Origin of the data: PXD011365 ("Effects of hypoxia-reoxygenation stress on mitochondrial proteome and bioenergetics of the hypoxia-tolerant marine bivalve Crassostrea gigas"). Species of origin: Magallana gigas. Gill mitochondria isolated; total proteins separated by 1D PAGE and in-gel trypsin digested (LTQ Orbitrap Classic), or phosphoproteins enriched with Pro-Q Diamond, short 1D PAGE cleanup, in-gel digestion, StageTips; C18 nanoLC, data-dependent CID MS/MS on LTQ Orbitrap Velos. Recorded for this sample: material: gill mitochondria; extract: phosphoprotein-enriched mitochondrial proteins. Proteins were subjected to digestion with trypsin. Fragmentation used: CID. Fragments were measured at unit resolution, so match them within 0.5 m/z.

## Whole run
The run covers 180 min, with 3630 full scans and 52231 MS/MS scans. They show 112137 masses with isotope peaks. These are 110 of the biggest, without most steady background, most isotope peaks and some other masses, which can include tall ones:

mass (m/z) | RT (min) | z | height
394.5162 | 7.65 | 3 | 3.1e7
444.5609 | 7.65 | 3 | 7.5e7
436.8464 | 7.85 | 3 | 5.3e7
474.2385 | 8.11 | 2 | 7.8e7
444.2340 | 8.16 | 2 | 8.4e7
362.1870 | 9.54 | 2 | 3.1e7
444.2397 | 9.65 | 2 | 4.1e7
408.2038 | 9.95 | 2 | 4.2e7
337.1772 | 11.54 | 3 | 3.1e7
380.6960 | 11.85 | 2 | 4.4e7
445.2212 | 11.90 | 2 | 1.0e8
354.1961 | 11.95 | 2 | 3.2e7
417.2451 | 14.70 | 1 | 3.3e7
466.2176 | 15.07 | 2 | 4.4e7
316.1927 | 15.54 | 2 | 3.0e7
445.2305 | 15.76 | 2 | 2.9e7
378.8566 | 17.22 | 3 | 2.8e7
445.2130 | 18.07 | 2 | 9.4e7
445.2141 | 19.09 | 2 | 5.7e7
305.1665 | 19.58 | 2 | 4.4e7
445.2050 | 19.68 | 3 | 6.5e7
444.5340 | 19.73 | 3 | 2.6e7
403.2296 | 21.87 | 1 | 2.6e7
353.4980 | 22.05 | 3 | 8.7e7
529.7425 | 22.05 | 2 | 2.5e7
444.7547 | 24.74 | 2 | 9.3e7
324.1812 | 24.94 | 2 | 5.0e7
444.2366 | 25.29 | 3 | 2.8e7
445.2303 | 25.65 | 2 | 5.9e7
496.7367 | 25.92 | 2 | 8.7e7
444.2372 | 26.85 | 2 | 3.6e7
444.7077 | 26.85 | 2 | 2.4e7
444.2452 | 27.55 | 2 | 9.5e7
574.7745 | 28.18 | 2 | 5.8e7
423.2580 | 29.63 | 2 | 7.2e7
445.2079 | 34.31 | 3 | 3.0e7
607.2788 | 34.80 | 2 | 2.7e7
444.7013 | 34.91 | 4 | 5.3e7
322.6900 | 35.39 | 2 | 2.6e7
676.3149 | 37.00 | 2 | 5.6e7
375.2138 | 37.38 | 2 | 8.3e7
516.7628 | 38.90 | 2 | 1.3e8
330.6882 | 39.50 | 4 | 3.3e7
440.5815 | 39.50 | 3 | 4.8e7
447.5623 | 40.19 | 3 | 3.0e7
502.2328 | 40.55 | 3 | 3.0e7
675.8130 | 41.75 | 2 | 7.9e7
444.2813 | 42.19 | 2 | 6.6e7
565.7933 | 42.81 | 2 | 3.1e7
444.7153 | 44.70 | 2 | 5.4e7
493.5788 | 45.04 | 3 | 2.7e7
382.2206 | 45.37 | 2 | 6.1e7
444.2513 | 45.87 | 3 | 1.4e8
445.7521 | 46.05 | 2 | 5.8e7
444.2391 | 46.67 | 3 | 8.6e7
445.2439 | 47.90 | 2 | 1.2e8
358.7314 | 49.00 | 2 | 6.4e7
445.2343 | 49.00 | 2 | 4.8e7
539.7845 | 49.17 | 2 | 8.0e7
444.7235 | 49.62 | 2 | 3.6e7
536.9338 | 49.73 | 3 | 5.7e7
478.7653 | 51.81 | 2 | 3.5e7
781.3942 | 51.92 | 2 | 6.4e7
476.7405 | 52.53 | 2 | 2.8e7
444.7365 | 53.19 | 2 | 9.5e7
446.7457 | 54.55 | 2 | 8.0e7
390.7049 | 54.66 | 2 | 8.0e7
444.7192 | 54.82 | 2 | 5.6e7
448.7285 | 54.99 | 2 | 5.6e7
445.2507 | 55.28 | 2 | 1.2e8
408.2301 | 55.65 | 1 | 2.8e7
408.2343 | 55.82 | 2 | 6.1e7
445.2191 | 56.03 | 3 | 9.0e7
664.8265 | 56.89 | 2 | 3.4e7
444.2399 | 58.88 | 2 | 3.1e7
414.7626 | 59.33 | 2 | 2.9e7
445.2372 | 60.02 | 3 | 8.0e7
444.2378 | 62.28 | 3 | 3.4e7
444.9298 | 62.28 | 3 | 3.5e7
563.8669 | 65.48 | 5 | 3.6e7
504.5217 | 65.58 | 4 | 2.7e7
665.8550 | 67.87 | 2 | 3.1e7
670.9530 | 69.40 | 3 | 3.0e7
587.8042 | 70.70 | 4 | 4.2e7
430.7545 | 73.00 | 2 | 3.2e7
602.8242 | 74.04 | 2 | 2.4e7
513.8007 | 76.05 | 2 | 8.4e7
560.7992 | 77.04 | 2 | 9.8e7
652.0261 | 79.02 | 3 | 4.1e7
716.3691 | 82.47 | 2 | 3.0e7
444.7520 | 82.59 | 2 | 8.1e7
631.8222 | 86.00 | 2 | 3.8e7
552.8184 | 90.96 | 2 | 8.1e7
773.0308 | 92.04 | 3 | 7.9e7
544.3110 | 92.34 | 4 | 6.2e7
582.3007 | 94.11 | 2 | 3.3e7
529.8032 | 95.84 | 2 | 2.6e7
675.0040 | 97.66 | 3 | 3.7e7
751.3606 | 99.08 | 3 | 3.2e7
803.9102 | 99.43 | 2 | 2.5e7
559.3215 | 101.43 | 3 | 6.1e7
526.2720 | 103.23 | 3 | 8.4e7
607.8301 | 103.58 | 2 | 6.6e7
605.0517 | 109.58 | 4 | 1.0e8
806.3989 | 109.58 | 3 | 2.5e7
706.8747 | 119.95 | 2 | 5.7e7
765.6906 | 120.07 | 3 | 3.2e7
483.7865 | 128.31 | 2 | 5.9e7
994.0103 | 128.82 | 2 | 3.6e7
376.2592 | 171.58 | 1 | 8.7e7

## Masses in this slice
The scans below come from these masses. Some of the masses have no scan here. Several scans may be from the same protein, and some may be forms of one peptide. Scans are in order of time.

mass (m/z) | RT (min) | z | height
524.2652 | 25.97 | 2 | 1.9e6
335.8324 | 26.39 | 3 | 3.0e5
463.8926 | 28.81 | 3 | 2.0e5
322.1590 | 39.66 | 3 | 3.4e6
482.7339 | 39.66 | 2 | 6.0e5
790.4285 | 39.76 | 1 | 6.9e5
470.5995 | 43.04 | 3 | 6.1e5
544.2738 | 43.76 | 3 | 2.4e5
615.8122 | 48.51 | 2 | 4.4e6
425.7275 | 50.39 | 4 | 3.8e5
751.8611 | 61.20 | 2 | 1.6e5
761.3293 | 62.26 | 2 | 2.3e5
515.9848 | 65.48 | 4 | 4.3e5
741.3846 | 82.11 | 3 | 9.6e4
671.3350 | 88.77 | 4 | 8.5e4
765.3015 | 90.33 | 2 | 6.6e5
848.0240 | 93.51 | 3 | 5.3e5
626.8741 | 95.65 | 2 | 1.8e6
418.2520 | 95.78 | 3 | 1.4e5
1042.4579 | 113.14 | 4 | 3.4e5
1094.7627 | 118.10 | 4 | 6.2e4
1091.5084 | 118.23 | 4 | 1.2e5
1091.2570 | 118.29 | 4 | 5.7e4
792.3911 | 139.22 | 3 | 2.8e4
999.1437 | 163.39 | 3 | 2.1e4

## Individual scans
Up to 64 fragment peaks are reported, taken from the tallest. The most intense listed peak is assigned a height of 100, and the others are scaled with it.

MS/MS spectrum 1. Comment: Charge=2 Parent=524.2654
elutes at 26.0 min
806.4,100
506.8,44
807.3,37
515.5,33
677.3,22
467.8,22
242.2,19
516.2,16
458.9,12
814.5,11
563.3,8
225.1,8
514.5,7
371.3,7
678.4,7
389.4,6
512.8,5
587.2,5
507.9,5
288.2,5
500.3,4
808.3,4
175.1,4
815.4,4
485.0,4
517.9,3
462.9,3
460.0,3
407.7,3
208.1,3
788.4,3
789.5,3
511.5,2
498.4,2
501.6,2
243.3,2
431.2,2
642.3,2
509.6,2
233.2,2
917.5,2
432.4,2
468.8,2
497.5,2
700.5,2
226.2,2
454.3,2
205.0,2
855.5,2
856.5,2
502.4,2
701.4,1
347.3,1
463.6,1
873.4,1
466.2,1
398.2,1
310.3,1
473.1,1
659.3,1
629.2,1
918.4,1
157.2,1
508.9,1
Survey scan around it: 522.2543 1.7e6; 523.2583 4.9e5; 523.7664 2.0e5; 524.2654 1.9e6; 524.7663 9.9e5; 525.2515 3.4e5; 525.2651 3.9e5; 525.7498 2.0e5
Identified fragments: 806.4 [y6], 807.3 [y6 13C], 515.5 [precursor-18^2], 677.3 [y5], 467.8 [y7^2], 242.2 [b2], 516.2 [precursor-17^2], 458.9 [y7-18^2], 563.3 [y4], 225.1 [b2-17], 678.4 [y5 13C], 389.4 [y3], 288.2 [y2], 175.1 [y1], 788.4 [y6-18], 642.3 [b5-17]
Proposed peptide: LQENC(pam)TIR
Certainty: 75%
Alternatives: none of these (25%)

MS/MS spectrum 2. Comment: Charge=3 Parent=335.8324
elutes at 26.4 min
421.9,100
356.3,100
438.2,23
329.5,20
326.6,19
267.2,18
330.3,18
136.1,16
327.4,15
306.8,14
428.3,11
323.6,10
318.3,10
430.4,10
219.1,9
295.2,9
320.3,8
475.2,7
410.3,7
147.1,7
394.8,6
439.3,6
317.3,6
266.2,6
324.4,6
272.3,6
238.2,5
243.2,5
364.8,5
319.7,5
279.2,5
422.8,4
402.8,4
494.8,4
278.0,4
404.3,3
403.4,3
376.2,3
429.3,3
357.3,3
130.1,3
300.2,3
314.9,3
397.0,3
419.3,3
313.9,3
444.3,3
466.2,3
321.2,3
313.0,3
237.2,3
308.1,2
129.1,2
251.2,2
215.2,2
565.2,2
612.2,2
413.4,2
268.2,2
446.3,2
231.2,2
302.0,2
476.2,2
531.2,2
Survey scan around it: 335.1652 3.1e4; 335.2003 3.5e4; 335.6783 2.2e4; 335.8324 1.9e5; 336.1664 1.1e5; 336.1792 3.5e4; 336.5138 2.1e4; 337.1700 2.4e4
Identified fragments: 421.9 [y7^2], 356.3 [y6^2], 267.2 [a2], 136.1 [Y immonium], 306.8 [y5^2 or b5-18^2], 430.4 [b7^2], 295.2 [b2], 475.2 [y4], 147.1 [y1], 476.2 [y4 13C], 531.2 [b4]
Proposed peptide: YMVHVNDK
Certainty: 99%
Alternatives: nothing close

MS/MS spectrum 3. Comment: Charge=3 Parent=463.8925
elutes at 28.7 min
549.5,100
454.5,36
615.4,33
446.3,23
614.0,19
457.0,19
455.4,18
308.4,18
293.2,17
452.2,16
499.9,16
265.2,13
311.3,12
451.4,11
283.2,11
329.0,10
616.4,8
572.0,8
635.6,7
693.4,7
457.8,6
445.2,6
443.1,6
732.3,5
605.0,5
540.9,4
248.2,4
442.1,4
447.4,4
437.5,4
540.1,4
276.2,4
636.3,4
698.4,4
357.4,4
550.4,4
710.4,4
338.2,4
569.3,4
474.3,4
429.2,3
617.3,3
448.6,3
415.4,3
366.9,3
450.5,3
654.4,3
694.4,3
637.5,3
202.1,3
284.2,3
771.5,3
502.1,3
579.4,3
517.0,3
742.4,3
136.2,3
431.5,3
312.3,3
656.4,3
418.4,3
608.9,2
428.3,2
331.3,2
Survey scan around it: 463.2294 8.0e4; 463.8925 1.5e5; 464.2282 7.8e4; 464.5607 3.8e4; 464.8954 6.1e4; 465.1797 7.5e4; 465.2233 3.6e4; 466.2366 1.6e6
Identified fragments: 549.5 [y10^2], 614.0 [y11^2], 293.2 [b2], 499.9 [y9^2], 265.2 [a2], 248.2 [y2], 698.4 [y6], 474.3 [y4]
Proposed peptide: YEVNSVSHPETK
Certainty: 99%
Alternatives: nothing close

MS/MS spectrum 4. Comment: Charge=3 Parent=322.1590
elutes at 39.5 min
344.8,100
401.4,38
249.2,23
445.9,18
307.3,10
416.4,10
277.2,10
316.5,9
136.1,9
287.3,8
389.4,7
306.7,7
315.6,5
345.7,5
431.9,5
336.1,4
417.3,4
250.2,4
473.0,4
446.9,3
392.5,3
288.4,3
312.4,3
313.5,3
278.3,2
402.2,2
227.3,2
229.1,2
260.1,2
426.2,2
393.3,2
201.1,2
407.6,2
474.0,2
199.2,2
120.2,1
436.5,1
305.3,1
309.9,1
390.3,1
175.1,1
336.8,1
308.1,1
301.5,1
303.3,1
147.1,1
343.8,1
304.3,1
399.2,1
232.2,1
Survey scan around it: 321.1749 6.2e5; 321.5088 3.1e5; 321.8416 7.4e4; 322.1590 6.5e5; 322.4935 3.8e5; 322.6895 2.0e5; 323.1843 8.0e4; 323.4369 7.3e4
Identified fragments: 344.8 [y5^2], 401.4 [y6^2], 249.2 [a2], 277.2 [b2], 316.5 [precursor-18^3], 136.1 [Y immonium], 287.3 [y4^2], 312.4 [y2]
Proposed peptide: YIDFNHR
Certainty: 99%
Alternatives: nothing close

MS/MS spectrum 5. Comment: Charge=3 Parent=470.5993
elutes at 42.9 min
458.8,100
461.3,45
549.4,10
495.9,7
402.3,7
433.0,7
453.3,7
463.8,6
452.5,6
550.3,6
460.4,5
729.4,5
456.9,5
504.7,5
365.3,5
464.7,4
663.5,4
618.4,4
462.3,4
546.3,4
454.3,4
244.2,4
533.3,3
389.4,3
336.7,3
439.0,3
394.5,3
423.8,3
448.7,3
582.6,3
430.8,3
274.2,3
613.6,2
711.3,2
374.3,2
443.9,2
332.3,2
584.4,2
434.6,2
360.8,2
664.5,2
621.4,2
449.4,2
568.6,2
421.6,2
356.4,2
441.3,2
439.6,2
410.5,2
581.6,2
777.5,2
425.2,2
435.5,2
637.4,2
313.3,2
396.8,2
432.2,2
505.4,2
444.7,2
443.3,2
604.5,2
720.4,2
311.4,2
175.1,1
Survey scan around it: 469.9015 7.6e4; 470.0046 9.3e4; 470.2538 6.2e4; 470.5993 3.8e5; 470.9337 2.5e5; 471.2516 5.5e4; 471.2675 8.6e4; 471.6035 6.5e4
Identified fragments: 402.3 [y4], 663.5 [b6], 618.4 [b14^2], 546.3 [y6], 430.8 [y10^2], 274.2 [y2], 374.3 [y9^2], 360.8 [b7^2], 664.5 [b6 13C], 720.4 [b7]
Proposed peptide: SHVIIIGGSSGGAVR
Certainty: 99%
Alternatives: nothing close

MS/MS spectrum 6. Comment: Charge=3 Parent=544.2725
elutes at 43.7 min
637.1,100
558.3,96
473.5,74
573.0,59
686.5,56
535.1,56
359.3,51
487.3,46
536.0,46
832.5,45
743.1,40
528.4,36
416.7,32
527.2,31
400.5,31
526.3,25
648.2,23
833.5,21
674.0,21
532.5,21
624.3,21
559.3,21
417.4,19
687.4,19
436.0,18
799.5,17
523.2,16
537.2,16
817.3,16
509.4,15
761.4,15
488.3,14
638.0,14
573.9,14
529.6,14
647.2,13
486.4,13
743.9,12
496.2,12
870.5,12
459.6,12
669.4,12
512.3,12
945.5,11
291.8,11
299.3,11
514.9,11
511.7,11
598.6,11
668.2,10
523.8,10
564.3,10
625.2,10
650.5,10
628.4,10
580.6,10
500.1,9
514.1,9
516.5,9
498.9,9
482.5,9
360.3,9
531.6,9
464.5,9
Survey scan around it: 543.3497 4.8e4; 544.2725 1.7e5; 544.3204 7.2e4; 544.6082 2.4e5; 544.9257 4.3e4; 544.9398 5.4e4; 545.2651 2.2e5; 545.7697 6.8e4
Identified fragments: 637.1 [y11^2 or b11^2], 558.3 [y5], 473.5 [b8^2], 573.0 [b10^2], 686.5 [y6], 359.3 [y3 or b3], 487.3 [y4], 832.5 [b7], 743.1 [b13^2], 528.4 [b9-18^2], 416.7 [b7^2], 400.5 [y7^2], 833.5 [b7 13C], 559.3 [y5 13C], 436.0 [y8^2], 799.5 [y7], 761.4 [b6], 488.3 [y4 13C], 870.5 [y8], 669.4 [y6-17], 945.5 [b8]
Proposed peptide: KD(me)TC(cam)EIAIQAQPDK
Certainty: 45%
Alternatives: KDTC(cam)E(me)IAIQAQPDK (35%); K(me)DTC(cam)EIAIQAQPDK (10%)

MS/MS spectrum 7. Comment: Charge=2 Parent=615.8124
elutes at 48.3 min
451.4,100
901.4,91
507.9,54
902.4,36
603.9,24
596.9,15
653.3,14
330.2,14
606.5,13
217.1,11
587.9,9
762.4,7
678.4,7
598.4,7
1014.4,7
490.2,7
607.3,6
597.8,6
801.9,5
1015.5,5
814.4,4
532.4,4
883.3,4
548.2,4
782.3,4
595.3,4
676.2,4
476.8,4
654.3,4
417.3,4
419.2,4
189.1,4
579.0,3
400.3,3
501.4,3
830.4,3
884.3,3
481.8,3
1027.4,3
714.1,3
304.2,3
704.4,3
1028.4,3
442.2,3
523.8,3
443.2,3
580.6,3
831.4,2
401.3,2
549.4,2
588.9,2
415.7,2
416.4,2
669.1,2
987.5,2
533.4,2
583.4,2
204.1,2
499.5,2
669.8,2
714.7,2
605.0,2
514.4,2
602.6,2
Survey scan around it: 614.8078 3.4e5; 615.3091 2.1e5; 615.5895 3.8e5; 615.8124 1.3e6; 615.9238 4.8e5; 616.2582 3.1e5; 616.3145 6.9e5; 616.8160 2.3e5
Identified fragments: 451.4 [y8^2], 901.4 [y8], 507.9 [y9^2], 902.4 [y8 13C], 330.2 [b3], 606.5 [precursor-18^2], 217.1 [b2], 1014.4 [y9], 1015.5 [y9 13C], 814.4 [b7], 548.2 [y5], 676.2 [y6], 417.3 [y4], 189.1 [a2], 400.3 [y4-17], 1027.4 [b9], 204.1 [y2]
Proposed peptide: SEIPQQMNVGK
Certainty: 99%
Alternatives: nothing close

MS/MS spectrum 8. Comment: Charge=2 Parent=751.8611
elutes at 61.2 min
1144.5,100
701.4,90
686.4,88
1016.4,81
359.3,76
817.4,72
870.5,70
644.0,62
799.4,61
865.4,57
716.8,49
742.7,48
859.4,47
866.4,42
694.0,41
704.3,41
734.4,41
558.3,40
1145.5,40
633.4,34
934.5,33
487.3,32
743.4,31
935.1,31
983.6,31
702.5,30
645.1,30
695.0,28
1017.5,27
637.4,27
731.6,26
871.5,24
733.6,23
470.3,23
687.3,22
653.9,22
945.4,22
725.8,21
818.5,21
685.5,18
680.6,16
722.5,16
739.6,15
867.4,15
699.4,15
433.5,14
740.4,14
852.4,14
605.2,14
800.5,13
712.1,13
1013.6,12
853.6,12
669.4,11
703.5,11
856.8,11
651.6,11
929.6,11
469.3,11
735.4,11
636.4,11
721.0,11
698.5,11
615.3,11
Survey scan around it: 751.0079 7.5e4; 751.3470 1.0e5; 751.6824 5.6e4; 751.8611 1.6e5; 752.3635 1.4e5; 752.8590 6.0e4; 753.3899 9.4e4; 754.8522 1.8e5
Identified fragments: 1144.5 [b10], 686.4 [y6], 1016.4 [b9], 359.3 [y3], 817.4 [b7], 870.5 [y8], 644.0 [y11^2], 799.4 [y7], 742.7 [precursor-18^2], 704.3 [b6], 558.3 [y5], 1145.5 [b10 13C], 633.4 [b5], 487.3 [y4], 983.6 [y9], 1017.5 [b9 13C], 871.5 [y8 13C], 470.3 [y4-17], 687.3 [y6 13C], 945.4 [b8], 818.5 [b7 13C], 605.2 [a5], 800.5 [y7 13C], 669.4 [y6-17], 469.3 [y4-18], 615.3 [b5-18]
Proposed peptide: DTC(pam)EIAIQAQPDK
Certainty: 75%
Alternatives: none of these (25%)

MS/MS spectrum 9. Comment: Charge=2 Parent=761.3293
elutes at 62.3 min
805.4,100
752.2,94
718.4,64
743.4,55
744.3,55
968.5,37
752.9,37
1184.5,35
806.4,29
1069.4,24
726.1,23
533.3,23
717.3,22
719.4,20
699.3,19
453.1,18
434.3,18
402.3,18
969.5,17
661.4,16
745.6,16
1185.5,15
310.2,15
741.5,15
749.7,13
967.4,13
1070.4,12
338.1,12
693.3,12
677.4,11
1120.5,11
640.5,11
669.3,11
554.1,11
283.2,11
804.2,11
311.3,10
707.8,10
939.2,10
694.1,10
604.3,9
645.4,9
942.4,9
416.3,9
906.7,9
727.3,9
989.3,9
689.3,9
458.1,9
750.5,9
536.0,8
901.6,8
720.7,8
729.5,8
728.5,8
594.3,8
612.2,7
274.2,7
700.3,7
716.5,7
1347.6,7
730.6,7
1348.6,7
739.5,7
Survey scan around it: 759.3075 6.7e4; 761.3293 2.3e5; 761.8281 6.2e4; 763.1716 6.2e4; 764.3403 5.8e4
Identified fragments: 805.4 [y9], 752.2 [precursor-18^2], 718.4 [y8], 968.5 [y10], 1184.5 [y12], 806.4 [y9 13C], 1069.4 [y11], 533.3 [y5], 717.3 [b5], 719.4 [y8 13C], 699.3 [b5-18], 453.1 [b3], 402.3 [y4], 969.5 [y10 13C], 661.4 [y7], 1185.5 [y12 13C], 310.2 [a2], 1070.4 [y11 13C], 338.1 [b2], 1120.5 [b10], 554.1 [b4], 804.2 [b6], 604.3 [y6], 989.3 [b9], 689.3 [a5], 274.2 [y2]
Proposed peptide: C(pam)YDTYSGGAMGAVR
Certainty: 70%
Alternatives: none of these (30%)

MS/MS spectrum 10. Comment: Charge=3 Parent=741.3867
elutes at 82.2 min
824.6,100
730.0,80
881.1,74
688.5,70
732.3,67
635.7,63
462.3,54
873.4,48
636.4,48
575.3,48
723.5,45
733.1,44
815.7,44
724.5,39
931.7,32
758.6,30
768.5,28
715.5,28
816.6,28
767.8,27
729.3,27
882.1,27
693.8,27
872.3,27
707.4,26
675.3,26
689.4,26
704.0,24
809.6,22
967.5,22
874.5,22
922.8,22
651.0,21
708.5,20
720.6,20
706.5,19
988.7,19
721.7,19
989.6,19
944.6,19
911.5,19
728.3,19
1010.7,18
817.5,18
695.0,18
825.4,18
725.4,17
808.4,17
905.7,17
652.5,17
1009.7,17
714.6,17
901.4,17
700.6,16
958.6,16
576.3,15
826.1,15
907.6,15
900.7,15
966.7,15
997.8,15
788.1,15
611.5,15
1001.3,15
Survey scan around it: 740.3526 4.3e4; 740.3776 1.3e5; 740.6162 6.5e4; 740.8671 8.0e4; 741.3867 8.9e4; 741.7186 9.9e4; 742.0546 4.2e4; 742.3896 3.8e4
Identified fragments: 824.6 [b16^2], 881.1 [b17^2], 688.5 [y6], 462.3 [y4], 873.4 [y8], 575.3 [y5], 931.7 [b18^2], 689.4 [y6 13C], 874.5 [y8 13C], 576.3 [y5 13C], 611.5 [b12^2]
Proposed peptide: EALHPVGITTDSQGQILTADR
Certainty: 99%
Alternatives: nothing close

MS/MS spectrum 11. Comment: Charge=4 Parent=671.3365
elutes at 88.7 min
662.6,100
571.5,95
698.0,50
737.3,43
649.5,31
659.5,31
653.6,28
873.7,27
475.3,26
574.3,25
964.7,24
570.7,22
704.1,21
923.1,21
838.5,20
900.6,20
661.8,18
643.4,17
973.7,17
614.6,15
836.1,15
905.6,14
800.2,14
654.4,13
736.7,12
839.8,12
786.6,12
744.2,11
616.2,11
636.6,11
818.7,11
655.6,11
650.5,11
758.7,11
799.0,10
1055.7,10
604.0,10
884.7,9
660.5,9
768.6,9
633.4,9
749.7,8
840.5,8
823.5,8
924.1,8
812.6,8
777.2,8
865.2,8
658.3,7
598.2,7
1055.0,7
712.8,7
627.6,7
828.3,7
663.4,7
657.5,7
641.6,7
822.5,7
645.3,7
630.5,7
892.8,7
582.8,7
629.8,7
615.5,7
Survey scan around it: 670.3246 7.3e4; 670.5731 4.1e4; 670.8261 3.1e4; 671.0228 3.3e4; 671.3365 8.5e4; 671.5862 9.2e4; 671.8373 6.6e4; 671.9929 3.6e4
Identified fragments: 737.3 [y6], 649.5 [b17^3], 873.7 [b15^2], 475.3 [y4], 574.3 [y5], 923.1 [b16^2], 838.5 [y7], 973.7 [b17^2], 800.2 [b14^2], 812.6 [y14^2], 777.2 [y13^2], 1055.0 [b18^2], 712.8 [y12^2], 629.8 [b11^2]
Proposed peptide: KDTC(cam)EIAIQAQPDKFVTYVN(deam)GQR
Certainty: 75%
Alternatives: none of these (25%)

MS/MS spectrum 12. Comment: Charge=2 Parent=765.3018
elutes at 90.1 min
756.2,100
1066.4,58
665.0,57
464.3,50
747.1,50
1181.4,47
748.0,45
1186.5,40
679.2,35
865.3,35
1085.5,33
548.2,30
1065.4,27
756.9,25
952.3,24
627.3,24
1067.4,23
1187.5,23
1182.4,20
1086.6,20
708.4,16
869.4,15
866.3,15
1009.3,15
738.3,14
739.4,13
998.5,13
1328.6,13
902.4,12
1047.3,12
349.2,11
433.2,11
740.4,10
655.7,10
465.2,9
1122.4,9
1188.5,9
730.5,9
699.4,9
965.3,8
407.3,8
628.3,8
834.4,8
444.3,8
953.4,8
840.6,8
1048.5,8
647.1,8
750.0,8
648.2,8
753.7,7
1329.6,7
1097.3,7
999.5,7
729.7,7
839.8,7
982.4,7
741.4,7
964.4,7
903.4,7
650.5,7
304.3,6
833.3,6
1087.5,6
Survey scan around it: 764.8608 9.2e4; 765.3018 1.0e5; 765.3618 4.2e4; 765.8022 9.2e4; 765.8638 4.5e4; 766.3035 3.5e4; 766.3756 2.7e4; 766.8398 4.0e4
Identified fragments: 756.2 [precursor-18^2], 1066.4 [y9], 665.0 [y11^2], 464.3 [b4], 1181.4 [y10], 679.2 [y5], 865.3 [y6], 548.2 [y4], 952.3 [y7], 1067.4 [y9 13C], 1182.4 [y10 13C], 708.4 [y12^2], 866.3 [y6 13C], 1009.3 [y8], 1328.6 [y11], 349.2 [b3], 433.2 [y3], 655.7 [y11-18^2], 465.2 [b4 13C], 699.4 [y12-18^2], 965.3 [b9-17], 953.4 [y7 13C], 647.1 [b7-18], 1329.6 [y11 13C], 1097.3 [b10], 982.4 [b9], 964.4 [b9-18], 304.3 [y2], 833.3 [b8-18]
Proposed peptide: NSFDGGSWMDEER
Certainty: 99%
Alternatives: nothing close

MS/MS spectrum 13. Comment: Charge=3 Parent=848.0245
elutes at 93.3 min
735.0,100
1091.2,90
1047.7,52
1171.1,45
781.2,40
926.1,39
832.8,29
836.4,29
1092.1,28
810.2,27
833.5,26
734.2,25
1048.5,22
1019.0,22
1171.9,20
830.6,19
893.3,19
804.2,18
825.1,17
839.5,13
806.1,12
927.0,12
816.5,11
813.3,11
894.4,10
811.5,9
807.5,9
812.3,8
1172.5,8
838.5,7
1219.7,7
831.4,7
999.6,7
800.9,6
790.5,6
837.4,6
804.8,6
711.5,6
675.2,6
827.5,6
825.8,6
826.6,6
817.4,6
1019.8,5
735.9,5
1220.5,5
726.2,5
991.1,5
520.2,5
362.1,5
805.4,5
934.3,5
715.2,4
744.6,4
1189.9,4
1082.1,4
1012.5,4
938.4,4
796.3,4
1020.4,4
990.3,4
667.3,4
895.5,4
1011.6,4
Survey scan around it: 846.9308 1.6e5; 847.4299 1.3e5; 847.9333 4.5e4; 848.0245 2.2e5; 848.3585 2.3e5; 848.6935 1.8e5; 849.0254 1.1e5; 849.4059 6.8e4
Identified fragments: 1091.2 [y19^2], 1047.7 [y18^2], 1171.1 [y20^2], 781.2 [y20^3], 926.1 [y15^2], 832.8 [y14^2], 810.2 [y21^3], 1019.0 [y17^2], 893.3 [y7], 804.2 [y13^2 or y21-18^3], 825.1 [b15^2], 816.5 [b15-18^2], 894.4 [y7 13C], 711.5 [y11^2], 675.2 [b7-17], 520.2 [y4], 362.1 [b3], 938.4 [b17^2], 796.3 [y6], 667.3 [y5]
Proposed peptide: NSC(cam)SGGEWGGEERDQPEFPFEK
Certainty: 99%
Alternatives: nothing close

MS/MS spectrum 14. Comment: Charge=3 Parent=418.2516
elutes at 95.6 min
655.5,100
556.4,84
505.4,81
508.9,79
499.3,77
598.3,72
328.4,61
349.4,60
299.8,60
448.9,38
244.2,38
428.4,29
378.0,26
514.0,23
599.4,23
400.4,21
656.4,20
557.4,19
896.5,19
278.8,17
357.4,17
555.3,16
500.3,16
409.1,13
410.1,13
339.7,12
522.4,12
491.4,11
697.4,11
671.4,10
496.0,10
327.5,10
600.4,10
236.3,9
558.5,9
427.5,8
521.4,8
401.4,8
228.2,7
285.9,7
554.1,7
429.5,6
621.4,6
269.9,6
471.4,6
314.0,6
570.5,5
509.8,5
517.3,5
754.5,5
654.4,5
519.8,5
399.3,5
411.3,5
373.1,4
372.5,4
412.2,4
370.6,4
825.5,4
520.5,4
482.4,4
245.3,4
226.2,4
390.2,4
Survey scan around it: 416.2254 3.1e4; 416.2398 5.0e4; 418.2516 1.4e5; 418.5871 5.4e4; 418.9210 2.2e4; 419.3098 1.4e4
Identified fragments: 655.5 [y6], 556.4 [y5], 505.4 [b10^2], 499.3 [b5], 598.3 [b6], 328.4 [y6^2], 349.4 [b7^2], 299.8 [b6^2], 448.9 [b9^2], 244.2 [y2], 428.4 [y4], 378.0 [y7^2], 599.4 [b6 13C], 400.4 [b4], 656.4 [y6 13C], 557.4 [y5 13C], 896.5 [b9], 278.8 [y5^2], 357.4 [y3], 500.3 [b5 13C], 697.4 [b7], 427.5 [y8^2], 401.4 [b4 13C], 429.5 [y4 13C], 471.4 [a5], 754.5 [y7], 825.5 [b8], 520.5 [y9^2]
Proposed peptide: VGGWVVVQAIPK
Certainty: 99%
Alternatives: nothing close

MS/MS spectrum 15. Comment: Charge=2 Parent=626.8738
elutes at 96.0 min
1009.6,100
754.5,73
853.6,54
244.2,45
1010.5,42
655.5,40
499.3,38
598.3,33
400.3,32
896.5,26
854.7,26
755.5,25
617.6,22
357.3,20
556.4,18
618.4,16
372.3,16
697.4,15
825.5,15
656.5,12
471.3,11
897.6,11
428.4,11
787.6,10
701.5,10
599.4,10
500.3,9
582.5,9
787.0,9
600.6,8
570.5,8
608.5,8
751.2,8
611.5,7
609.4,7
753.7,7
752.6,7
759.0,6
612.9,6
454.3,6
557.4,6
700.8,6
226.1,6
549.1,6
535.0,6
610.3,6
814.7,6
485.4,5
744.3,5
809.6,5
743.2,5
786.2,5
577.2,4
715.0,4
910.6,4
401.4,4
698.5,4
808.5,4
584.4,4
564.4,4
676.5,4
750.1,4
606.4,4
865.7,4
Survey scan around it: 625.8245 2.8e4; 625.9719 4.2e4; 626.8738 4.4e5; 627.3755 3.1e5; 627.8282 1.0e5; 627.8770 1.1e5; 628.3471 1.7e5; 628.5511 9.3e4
Same neutral mass as scan 14, at another charge and at about the same time. The peaks in common include that scan's b8, b9, y2, y3, y4, y5, y6 and y7.
Identified fragments: 1009.6 [b10], 754.5 [y7], 853.6 [y8], 244.2 [y2], 1010.5 [b10 13C], 655.5 [y6], 499.3 [b5], 598.3 [b6], 400.3 [b4], 896.5 [b9], 854.7 [y8 13C], 755.5 [y7 13C], 357.3 [y3], 556.4 [y5], 372.3 [a4], 697.4 [b7], 825.5 [b8], 656.5 [y6 13C], 471.3 [a5], 897.6 [b9 13C], 428.4 [y4], 599.4 [b6 13C], 500.3 [b5 13C], 557.4 [y5 13C], 226.1 [y2-18], 401.4 [b4 13C], 698.5 [b7 13C], 808.5 [b8-17]
Proposed peptide: VGGWVVVQAIPK
Certainty: 99%
Alternatives: nothing close

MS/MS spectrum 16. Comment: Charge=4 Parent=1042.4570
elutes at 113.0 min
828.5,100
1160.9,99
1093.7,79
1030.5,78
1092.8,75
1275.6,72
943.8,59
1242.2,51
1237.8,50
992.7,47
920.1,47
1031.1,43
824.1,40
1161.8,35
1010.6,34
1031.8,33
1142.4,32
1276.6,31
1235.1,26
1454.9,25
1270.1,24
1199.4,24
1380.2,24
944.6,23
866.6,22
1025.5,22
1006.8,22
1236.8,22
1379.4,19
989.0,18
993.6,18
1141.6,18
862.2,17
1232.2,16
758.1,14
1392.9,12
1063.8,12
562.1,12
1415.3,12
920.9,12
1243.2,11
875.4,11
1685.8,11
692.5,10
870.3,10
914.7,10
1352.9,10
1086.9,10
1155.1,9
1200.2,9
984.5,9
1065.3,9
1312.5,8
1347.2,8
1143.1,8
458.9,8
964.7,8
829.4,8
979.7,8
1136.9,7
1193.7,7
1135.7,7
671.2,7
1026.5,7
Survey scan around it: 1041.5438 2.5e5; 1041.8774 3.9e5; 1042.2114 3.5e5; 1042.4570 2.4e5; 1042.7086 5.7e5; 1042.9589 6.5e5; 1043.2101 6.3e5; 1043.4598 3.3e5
Identified fragments: 828.5 [y21^3], 1160.9 [y30^3], 1030.5 [y26^3], 1092.8 [y28^3], 1275.6 [y33^3], 943.8 [y24^3], 992.7 [y25^3], 920.1 [y23^3], 866.6 [y22^3], 1025.5 [y9], 1236.8 [y11], 1379.4 [y23^2], 1141.6 [y29^3], 1392.9 [b25^2], 1063.8 [y27^3], 562.1 [y10^2], 875.4 [b9-17], 1685.8 [b16], 692.5 [y12^2], 870.3 [y15^2], 1347.2 [y35^3], 671.2 [b7-17], 1026.5 [y9 13C]
Proposed peptide: GASQDNDGFSVNFAC(cam)DPDNE(me)NC(cam)AFHFNPRPNEGVVVR
Certainty: 30%
Alternatives: GASQDNDGFSVNFAC(cam)DPD(me)NENC(cam)AFHFNPRPNEGVVVR (30%); GASQDNDGFSVNFAC(cam)D(me)PDNENC(cam)AFHFNPRPNEGVVVR (15%); none of these (25%)

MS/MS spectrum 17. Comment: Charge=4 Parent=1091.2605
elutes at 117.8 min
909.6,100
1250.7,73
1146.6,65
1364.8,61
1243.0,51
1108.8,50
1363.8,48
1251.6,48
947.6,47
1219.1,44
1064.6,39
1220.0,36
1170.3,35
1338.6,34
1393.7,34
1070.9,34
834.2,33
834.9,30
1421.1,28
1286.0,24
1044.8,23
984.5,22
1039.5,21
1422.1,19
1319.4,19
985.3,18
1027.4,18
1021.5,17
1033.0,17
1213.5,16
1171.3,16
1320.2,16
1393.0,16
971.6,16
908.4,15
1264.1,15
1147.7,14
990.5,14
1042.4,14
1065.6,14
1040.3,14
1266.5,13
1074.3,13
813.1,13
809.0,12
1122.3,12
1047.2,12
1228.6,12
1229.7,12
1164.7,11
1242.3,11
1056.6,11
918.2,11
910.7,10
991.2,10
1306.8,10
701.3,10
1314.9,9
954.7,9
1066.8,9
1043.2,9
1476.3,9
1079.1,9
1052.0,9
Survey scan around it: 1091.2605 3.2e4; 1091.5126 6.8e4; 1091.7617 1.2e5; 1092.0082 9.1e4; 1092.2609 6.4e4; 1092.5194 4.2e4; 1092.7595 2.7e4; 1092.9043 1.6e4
Identified fragments: 909.6 [y23^3], 1250.7 [y21^2], 1146.6 [b21^2 or y29^3], 1363.8 [y23^2], 947.6 [y24^3], 1219.1 [y31^3], 1064.6 [y18^2 or y27-18^3], 1170.3 [y30^3], 1338.6 [y35^3], 1070.9 [y27^3], 834.2 [y21^3], 1039.5 [b10], 1021.5 [b10-18], 908.4 [b9-18], 1040.3 [b10 13C], 1266.5 [b12], 813.1 [y13^2], 1122.3 [y19^2]
Proposed peptide: VSYGTEAFAINLQQNPEPC(cam)DGEVAFHFNPRPGEQQC(cam)VR
Certainty: 99%
Alternatives: nothing close

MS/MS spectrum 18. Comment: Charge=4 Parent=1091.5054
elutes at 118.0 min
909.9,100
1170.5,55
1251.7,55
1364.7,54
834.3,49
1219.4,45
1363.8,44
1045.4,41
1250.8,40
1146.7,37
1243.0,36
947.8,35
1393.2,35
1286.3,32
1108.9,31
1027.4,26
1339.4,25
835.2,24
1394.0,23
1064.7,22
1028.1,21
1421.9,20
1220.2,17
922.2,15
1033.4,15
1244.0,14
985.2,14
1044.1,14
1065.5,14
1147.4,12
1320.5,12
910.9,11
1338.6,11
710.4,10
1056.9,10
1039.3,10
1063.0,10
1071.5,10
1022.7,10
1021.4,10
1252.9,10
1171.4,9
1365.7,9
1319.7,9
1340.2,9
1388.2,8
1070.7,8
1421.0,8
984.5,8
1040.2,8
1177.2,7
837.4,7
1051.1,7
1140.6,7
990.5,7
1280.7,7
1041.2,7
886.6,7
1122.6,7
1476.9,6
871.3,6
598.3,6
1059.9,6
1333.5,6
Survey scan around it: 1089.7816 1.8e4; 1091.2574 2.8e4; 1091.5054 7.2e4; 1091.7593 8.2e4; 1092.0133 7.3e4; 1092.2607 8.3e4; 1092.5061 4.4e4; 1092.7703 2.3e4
Identified fragments: 909.9 [y23^3], 1170.5 [y30^3], 1219.4 [y31^3], 1363.8 [y23^2 or b36^3], 1250.8 [y21^2], 1146.7 [b21^2 or y29^3], 1243.0 [y32^3], 947.8 [y24^3], 1393.2 [y36^3], 1286.3 [y33^3], 1108.9 [y28^3 or b20-18^2], 1033.4 [y26^3], 1421.0 [y24^2], 837.4 [b8-18], 990.5 [y25^3], 1122.6 [y19^2]
Proposed peptide: VSYGTEAFAINLQQNPEPC(cam)DGEVAFHFN(deam)PRPGEQQC(cam)VR
Certainty: 20%
Alternatives: VSYGTEAFAINLQQN(deam)PEPC(cam)DGEVAFHFNPRPGEQQC(cam)VR (15%); VSYGTEAFAINLQQNPEPC(cam)DGEVAFHFNPRPGEQQC(cam)VR picked at isotope +1 (15%); VSYGTEAFAINLQQNPEPC(cam)DGEVAFHFNPRPGEQQ(deam)C(cam)VR (10%); none of these (40%)

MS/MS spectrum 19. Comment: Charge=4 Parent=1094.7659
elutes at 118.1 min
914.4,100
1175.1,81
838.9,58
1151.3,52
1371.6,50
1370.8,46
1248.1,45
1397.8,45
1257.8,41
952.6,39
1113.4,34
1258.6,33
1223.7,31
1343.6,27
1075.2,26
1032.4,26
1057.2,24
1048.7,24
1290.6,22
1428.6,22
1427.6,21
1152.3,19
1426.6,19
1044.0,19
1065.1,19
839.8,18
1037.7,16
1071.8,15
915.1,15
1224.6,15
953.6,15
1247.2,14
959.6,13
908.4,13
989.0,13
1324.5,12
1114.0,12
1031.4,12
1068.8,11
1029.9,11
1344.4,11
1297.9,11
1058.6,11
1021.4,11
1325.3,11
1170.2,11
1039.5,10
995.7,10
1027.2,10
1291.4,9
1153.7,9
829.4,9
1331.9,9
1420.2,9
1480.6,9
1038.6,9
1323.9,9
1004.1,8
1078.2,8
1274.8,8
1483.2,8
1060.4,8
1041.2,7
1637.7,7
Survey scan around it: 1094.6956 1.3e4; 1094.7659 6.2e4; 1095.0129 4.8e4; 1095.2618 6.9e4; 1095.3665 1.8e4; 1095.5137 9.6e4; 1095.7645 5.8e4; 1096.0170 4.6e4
Identified fragments: no ion series assigned
Proposed peptide: unknown

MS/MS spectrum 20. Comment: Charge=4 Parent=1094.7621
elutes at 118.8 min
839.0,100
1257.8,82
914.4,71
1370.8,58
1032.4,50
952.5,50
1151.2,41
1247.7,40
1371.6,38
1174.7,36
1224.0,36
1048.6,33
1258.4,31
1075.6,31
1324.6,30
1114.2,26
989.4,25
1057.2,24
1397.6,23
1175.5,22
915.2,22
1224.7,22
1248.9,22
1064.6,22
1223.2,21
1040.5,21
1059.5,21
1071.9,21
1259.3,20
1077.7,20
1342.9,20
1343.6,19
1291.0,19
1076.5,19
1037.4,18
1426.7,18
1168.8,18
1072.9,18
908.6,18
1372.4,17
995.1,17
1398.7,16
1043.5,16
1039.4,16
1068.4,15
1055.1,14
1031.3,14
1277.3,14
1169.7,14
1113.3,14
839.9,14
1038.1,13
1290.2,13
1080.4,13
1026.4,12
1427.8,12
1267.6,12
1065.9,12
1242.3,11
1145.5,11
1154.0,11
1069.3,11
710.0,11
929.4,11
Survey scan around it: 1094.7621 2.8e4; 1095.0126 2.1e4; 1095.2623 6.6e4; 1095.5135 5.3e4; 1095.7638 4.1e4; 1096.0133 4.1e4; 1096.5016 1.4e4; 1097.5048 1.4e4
Identified fragments: 839.0 [y21^3], 1257.8 [y21^2], 914.4 [y23^3], 1370.8 [y23^2], 952.5 [y24^3], 1151.2 [y29^3], 1247.7 [y32^3], 1174.7 [y30^3], 1224.0 [y31^3], 1075.6 [y27^3], 1039.4 [b10], 1267.6 [b23^2]
Proposed peptide: VSYGTEAFAINLQQNPEPC(pam)DGEVAFHFNPRPGEQQC(cam)VR
Certainty: 30%
Alternatives: none of these (70%)

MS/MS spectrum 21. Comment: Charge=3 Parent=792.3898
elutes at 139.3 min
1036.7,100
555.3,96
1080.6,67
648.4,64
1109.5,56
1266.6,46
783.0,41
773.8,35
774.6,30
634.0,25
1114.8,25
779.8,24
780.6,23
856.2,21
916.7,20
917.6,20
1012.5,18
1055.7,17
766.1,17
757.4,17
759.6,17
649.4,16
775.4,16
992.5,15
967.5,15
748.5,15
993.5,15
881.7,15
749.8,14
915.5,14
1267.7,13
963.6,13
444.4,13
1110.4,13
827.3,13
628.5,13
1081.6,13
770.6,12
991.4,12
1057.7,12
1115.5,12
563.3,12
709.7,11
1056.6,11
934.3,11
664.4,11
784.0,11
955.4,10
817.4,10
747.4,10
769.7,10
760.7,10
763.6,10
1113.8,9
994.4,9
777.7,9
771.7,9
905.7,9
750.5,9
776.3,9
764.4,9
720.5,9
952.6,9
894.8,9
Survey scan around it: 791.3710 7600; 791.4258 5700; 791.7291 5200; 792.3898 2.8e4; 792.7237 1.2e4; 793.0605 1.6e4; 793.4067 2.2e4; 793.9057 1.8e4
Identified fragments: 555.3 [y9^2], 1080.6 [b11], 648.4 [y10^2], 1109.5 [y9], 1266.6 [b12], 634.0 [b12^2], 1012.5 [y8], 766.1 [b15-18^2], 967.5 [b10], 1267.7 [b12 13C], 1110.4 [y9 13C], 827.3 [y6], 1081.6 [b11 13C], 664.4 [y5 or b7-18], 955.4 [y7]
Proposed peptide: IPSGVLDGDIIWPGQYDEC(cam)IK
Certainty: 90%
Alternatives: nothing close

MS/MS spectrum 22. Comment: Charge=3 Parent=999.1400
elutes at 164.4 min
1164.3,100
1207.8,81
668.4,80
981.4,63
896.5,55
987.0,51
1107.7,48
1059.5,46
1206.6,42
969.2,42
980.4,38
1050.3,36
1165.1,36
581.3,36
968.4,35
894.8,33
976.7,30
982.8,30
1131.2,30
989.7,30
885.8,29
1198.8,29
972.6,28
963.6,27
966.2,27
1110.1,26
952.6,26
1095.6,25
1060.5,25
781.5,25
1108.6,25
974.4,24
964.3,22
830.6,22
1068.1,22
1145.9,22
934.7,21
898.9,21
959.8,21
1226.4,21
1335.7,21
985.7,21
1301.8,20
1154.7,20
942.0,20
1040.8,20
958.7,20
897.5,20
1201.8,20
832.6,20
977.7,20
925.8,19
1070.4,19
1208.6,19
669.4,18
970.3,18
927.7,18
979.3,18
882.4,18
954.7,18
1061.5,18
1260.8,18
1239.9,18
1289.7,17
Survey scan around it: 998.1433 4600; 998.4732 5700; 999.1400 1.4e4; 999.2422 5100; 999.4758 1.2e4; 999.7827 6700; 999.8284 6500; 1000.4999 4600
Identified fragments: 1164.3 [b20^2], 1207.8 [b21^2], 668.4 [y5], 896.5 [y7], 1107.7 [b19^2], 1059.5 [y8], 1206.6 [y9], 1050.3 [b18^2], 581.3 [y4], 968.4 [b17^2], 1198.8 [b21-18^2], 1060.5 [y8 13C], 781.5 [y6], 830.6 [b15^2], 1335.7 [y10], 985.7 [y16^2], 1301.8 [b11], 897.5 [y7 13C], 669.4 [y5 13C]
Proposed peptide: LDLGNVHYLYLTEGAEFYDISYQDR picked at isotope +1
Certainty: 75%
Alternatives: LDLGN(deam)VHYLYLTEGAEFYDISYQDR (10%); none of these (15%)

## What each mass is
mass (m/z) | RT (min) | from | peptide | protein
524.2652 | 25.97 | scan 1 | LQENC(pam)TIR (uncertain) | Galectin domain-containing protein (A0A8W8I6M7), if the peptide is right
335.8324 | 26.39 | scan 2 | YMVHVNDK | Galectin domain-containing protein (A0A8W8I6M7)
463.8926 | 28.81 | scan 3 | YEVNSVSHPETK | Nose resistant-to-fluoxetine protein N-terminal domain-containing protein (A0A8W8KRQ2)
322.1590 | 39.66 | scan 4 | YIDFNHR | Galectin domain-containing protein (A0A8W8I6M7)
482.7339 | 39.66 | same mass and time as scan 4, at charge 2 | YIDFNHR | Galectin domain-containing protein (A0A8W8I6M7)
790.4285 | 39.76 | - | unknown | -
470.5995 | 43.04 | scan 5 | SHVIIIGGSSGGAVR | Uncharacterized protein (K1RI62)
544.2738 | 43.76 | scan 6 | KD(me)TC(cam)EIAIQAQPDK (site uncertain) | Galectin domain-containing protein (A0A8W8I6M7)
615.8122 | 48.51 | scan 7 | SEIPQQMNVGK | Galectin domain-containing protein (A0A8W8I6M7)
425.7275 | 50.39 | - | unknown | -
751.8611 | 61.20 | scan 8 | DTC(pam)EIAIQAQPDK (uncertain) | Galectin domain-containing protein (A0A8W8I6M7), if the peptide is right
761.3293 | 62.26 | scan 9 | C(pam)YDTYSGGAMGAVR (uncertain) | Uncharacterized protein (K1RI62), if the peptide is right
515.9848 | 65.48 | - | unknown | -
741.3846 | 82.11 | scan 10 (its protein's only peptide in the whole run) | EALHPVGITTDSQGQILTADR | Tripartite motif-containing protein 2 (K1PXJ6) (rests on one peptide)
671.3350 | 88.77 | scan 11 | KDTC(cam)EIAIQAQPDKFVTYVN(deam)GQR (uncertain) | Galectin domain-containing protein (A0A8W8I6M7), if the peptide is right
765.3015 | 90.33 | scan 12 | NSFDGGSWMDEER | Galectin domain-containing protein (A0A8W8I6M7)
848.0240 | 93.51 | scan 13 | NSC(cam)SGGEWGGEERDQPEFPFEK | Galectin domain-containing protein (A0A8W8I6M7)
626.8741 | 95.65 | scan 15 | VGGWVVVQAIPK | Galectin domain-containing protein (A0A8W8I6M7)
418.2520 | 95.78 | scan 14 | VGGWVVVQAIPK | Galectin domain-containing protein (A0A8W8I6M7)
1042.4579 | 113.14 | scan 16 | GASQDNDGFSVNFAC(cam)DPDNE(me)NC(cam)AFHFNPRPNEGVVVR (only a guess) | Galectin domain-containing protein (A0A8W8I6M7), if the peptide is right
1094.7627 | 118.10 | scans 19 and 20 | VSYGTEAFAINLQQNPEPC(pam)DGEVAFHFNPRPGEQQC(cam)VR (only a guess) | Galectin domain-containing protein (A0A8W8I6M7), if the peptide is right
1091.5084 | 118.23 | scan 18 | VSYGTEAFAINLQQNPEPC(cam)DGEVAFHFN(deam)PRPGEQQC(cam)VR (only a guess) | Galectin domain-containing protein (A0A8W8I6M7), if the peptide is right
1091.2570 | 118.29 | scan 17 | VSYGTEAFAINLQQNPEPC(cam)DGEVAFHFNPRPGEQQC(cam)VR | Galectin domain-containing protein (A0A8W8I6M7)
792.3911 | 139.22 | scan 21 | IPSGVLDGDIIWPGQYDEC(cam)IK | Nose resistant-to-fluoxetine protein N-terminal domain-containing protein (A0A8W8KRQ2)
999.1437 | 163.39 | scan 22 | LDLGNVHYLYLTEGAEFYDISYQDR picked at isotope +1 (uncertain) | Galectin domain-containing protein (A0A8W8I6M7)

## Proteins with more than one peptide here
- Scans 2, 4, 6, 7, 12, 13, 14, 15, 17 and 22: 9 peptides of Galectin domain-containing protein (A0A8W8I6M7, Magallana gigas). These scans cover residues 32-82, 122-146, 153-163, 242-249, 434-445, 481-516 and 526-532 of its 555 residues. Scans 1, 8, 11, 16, 18 and 20 may belong here too.
- Scans 3 and 21: 2 peptides of Nose resistant-to-fluoxetine protein N-terminal domain-containing protein (A0A8W8KRQ2, Magallana gigas). These scans cover residues 114-134 and 207-218 of its 724 residues.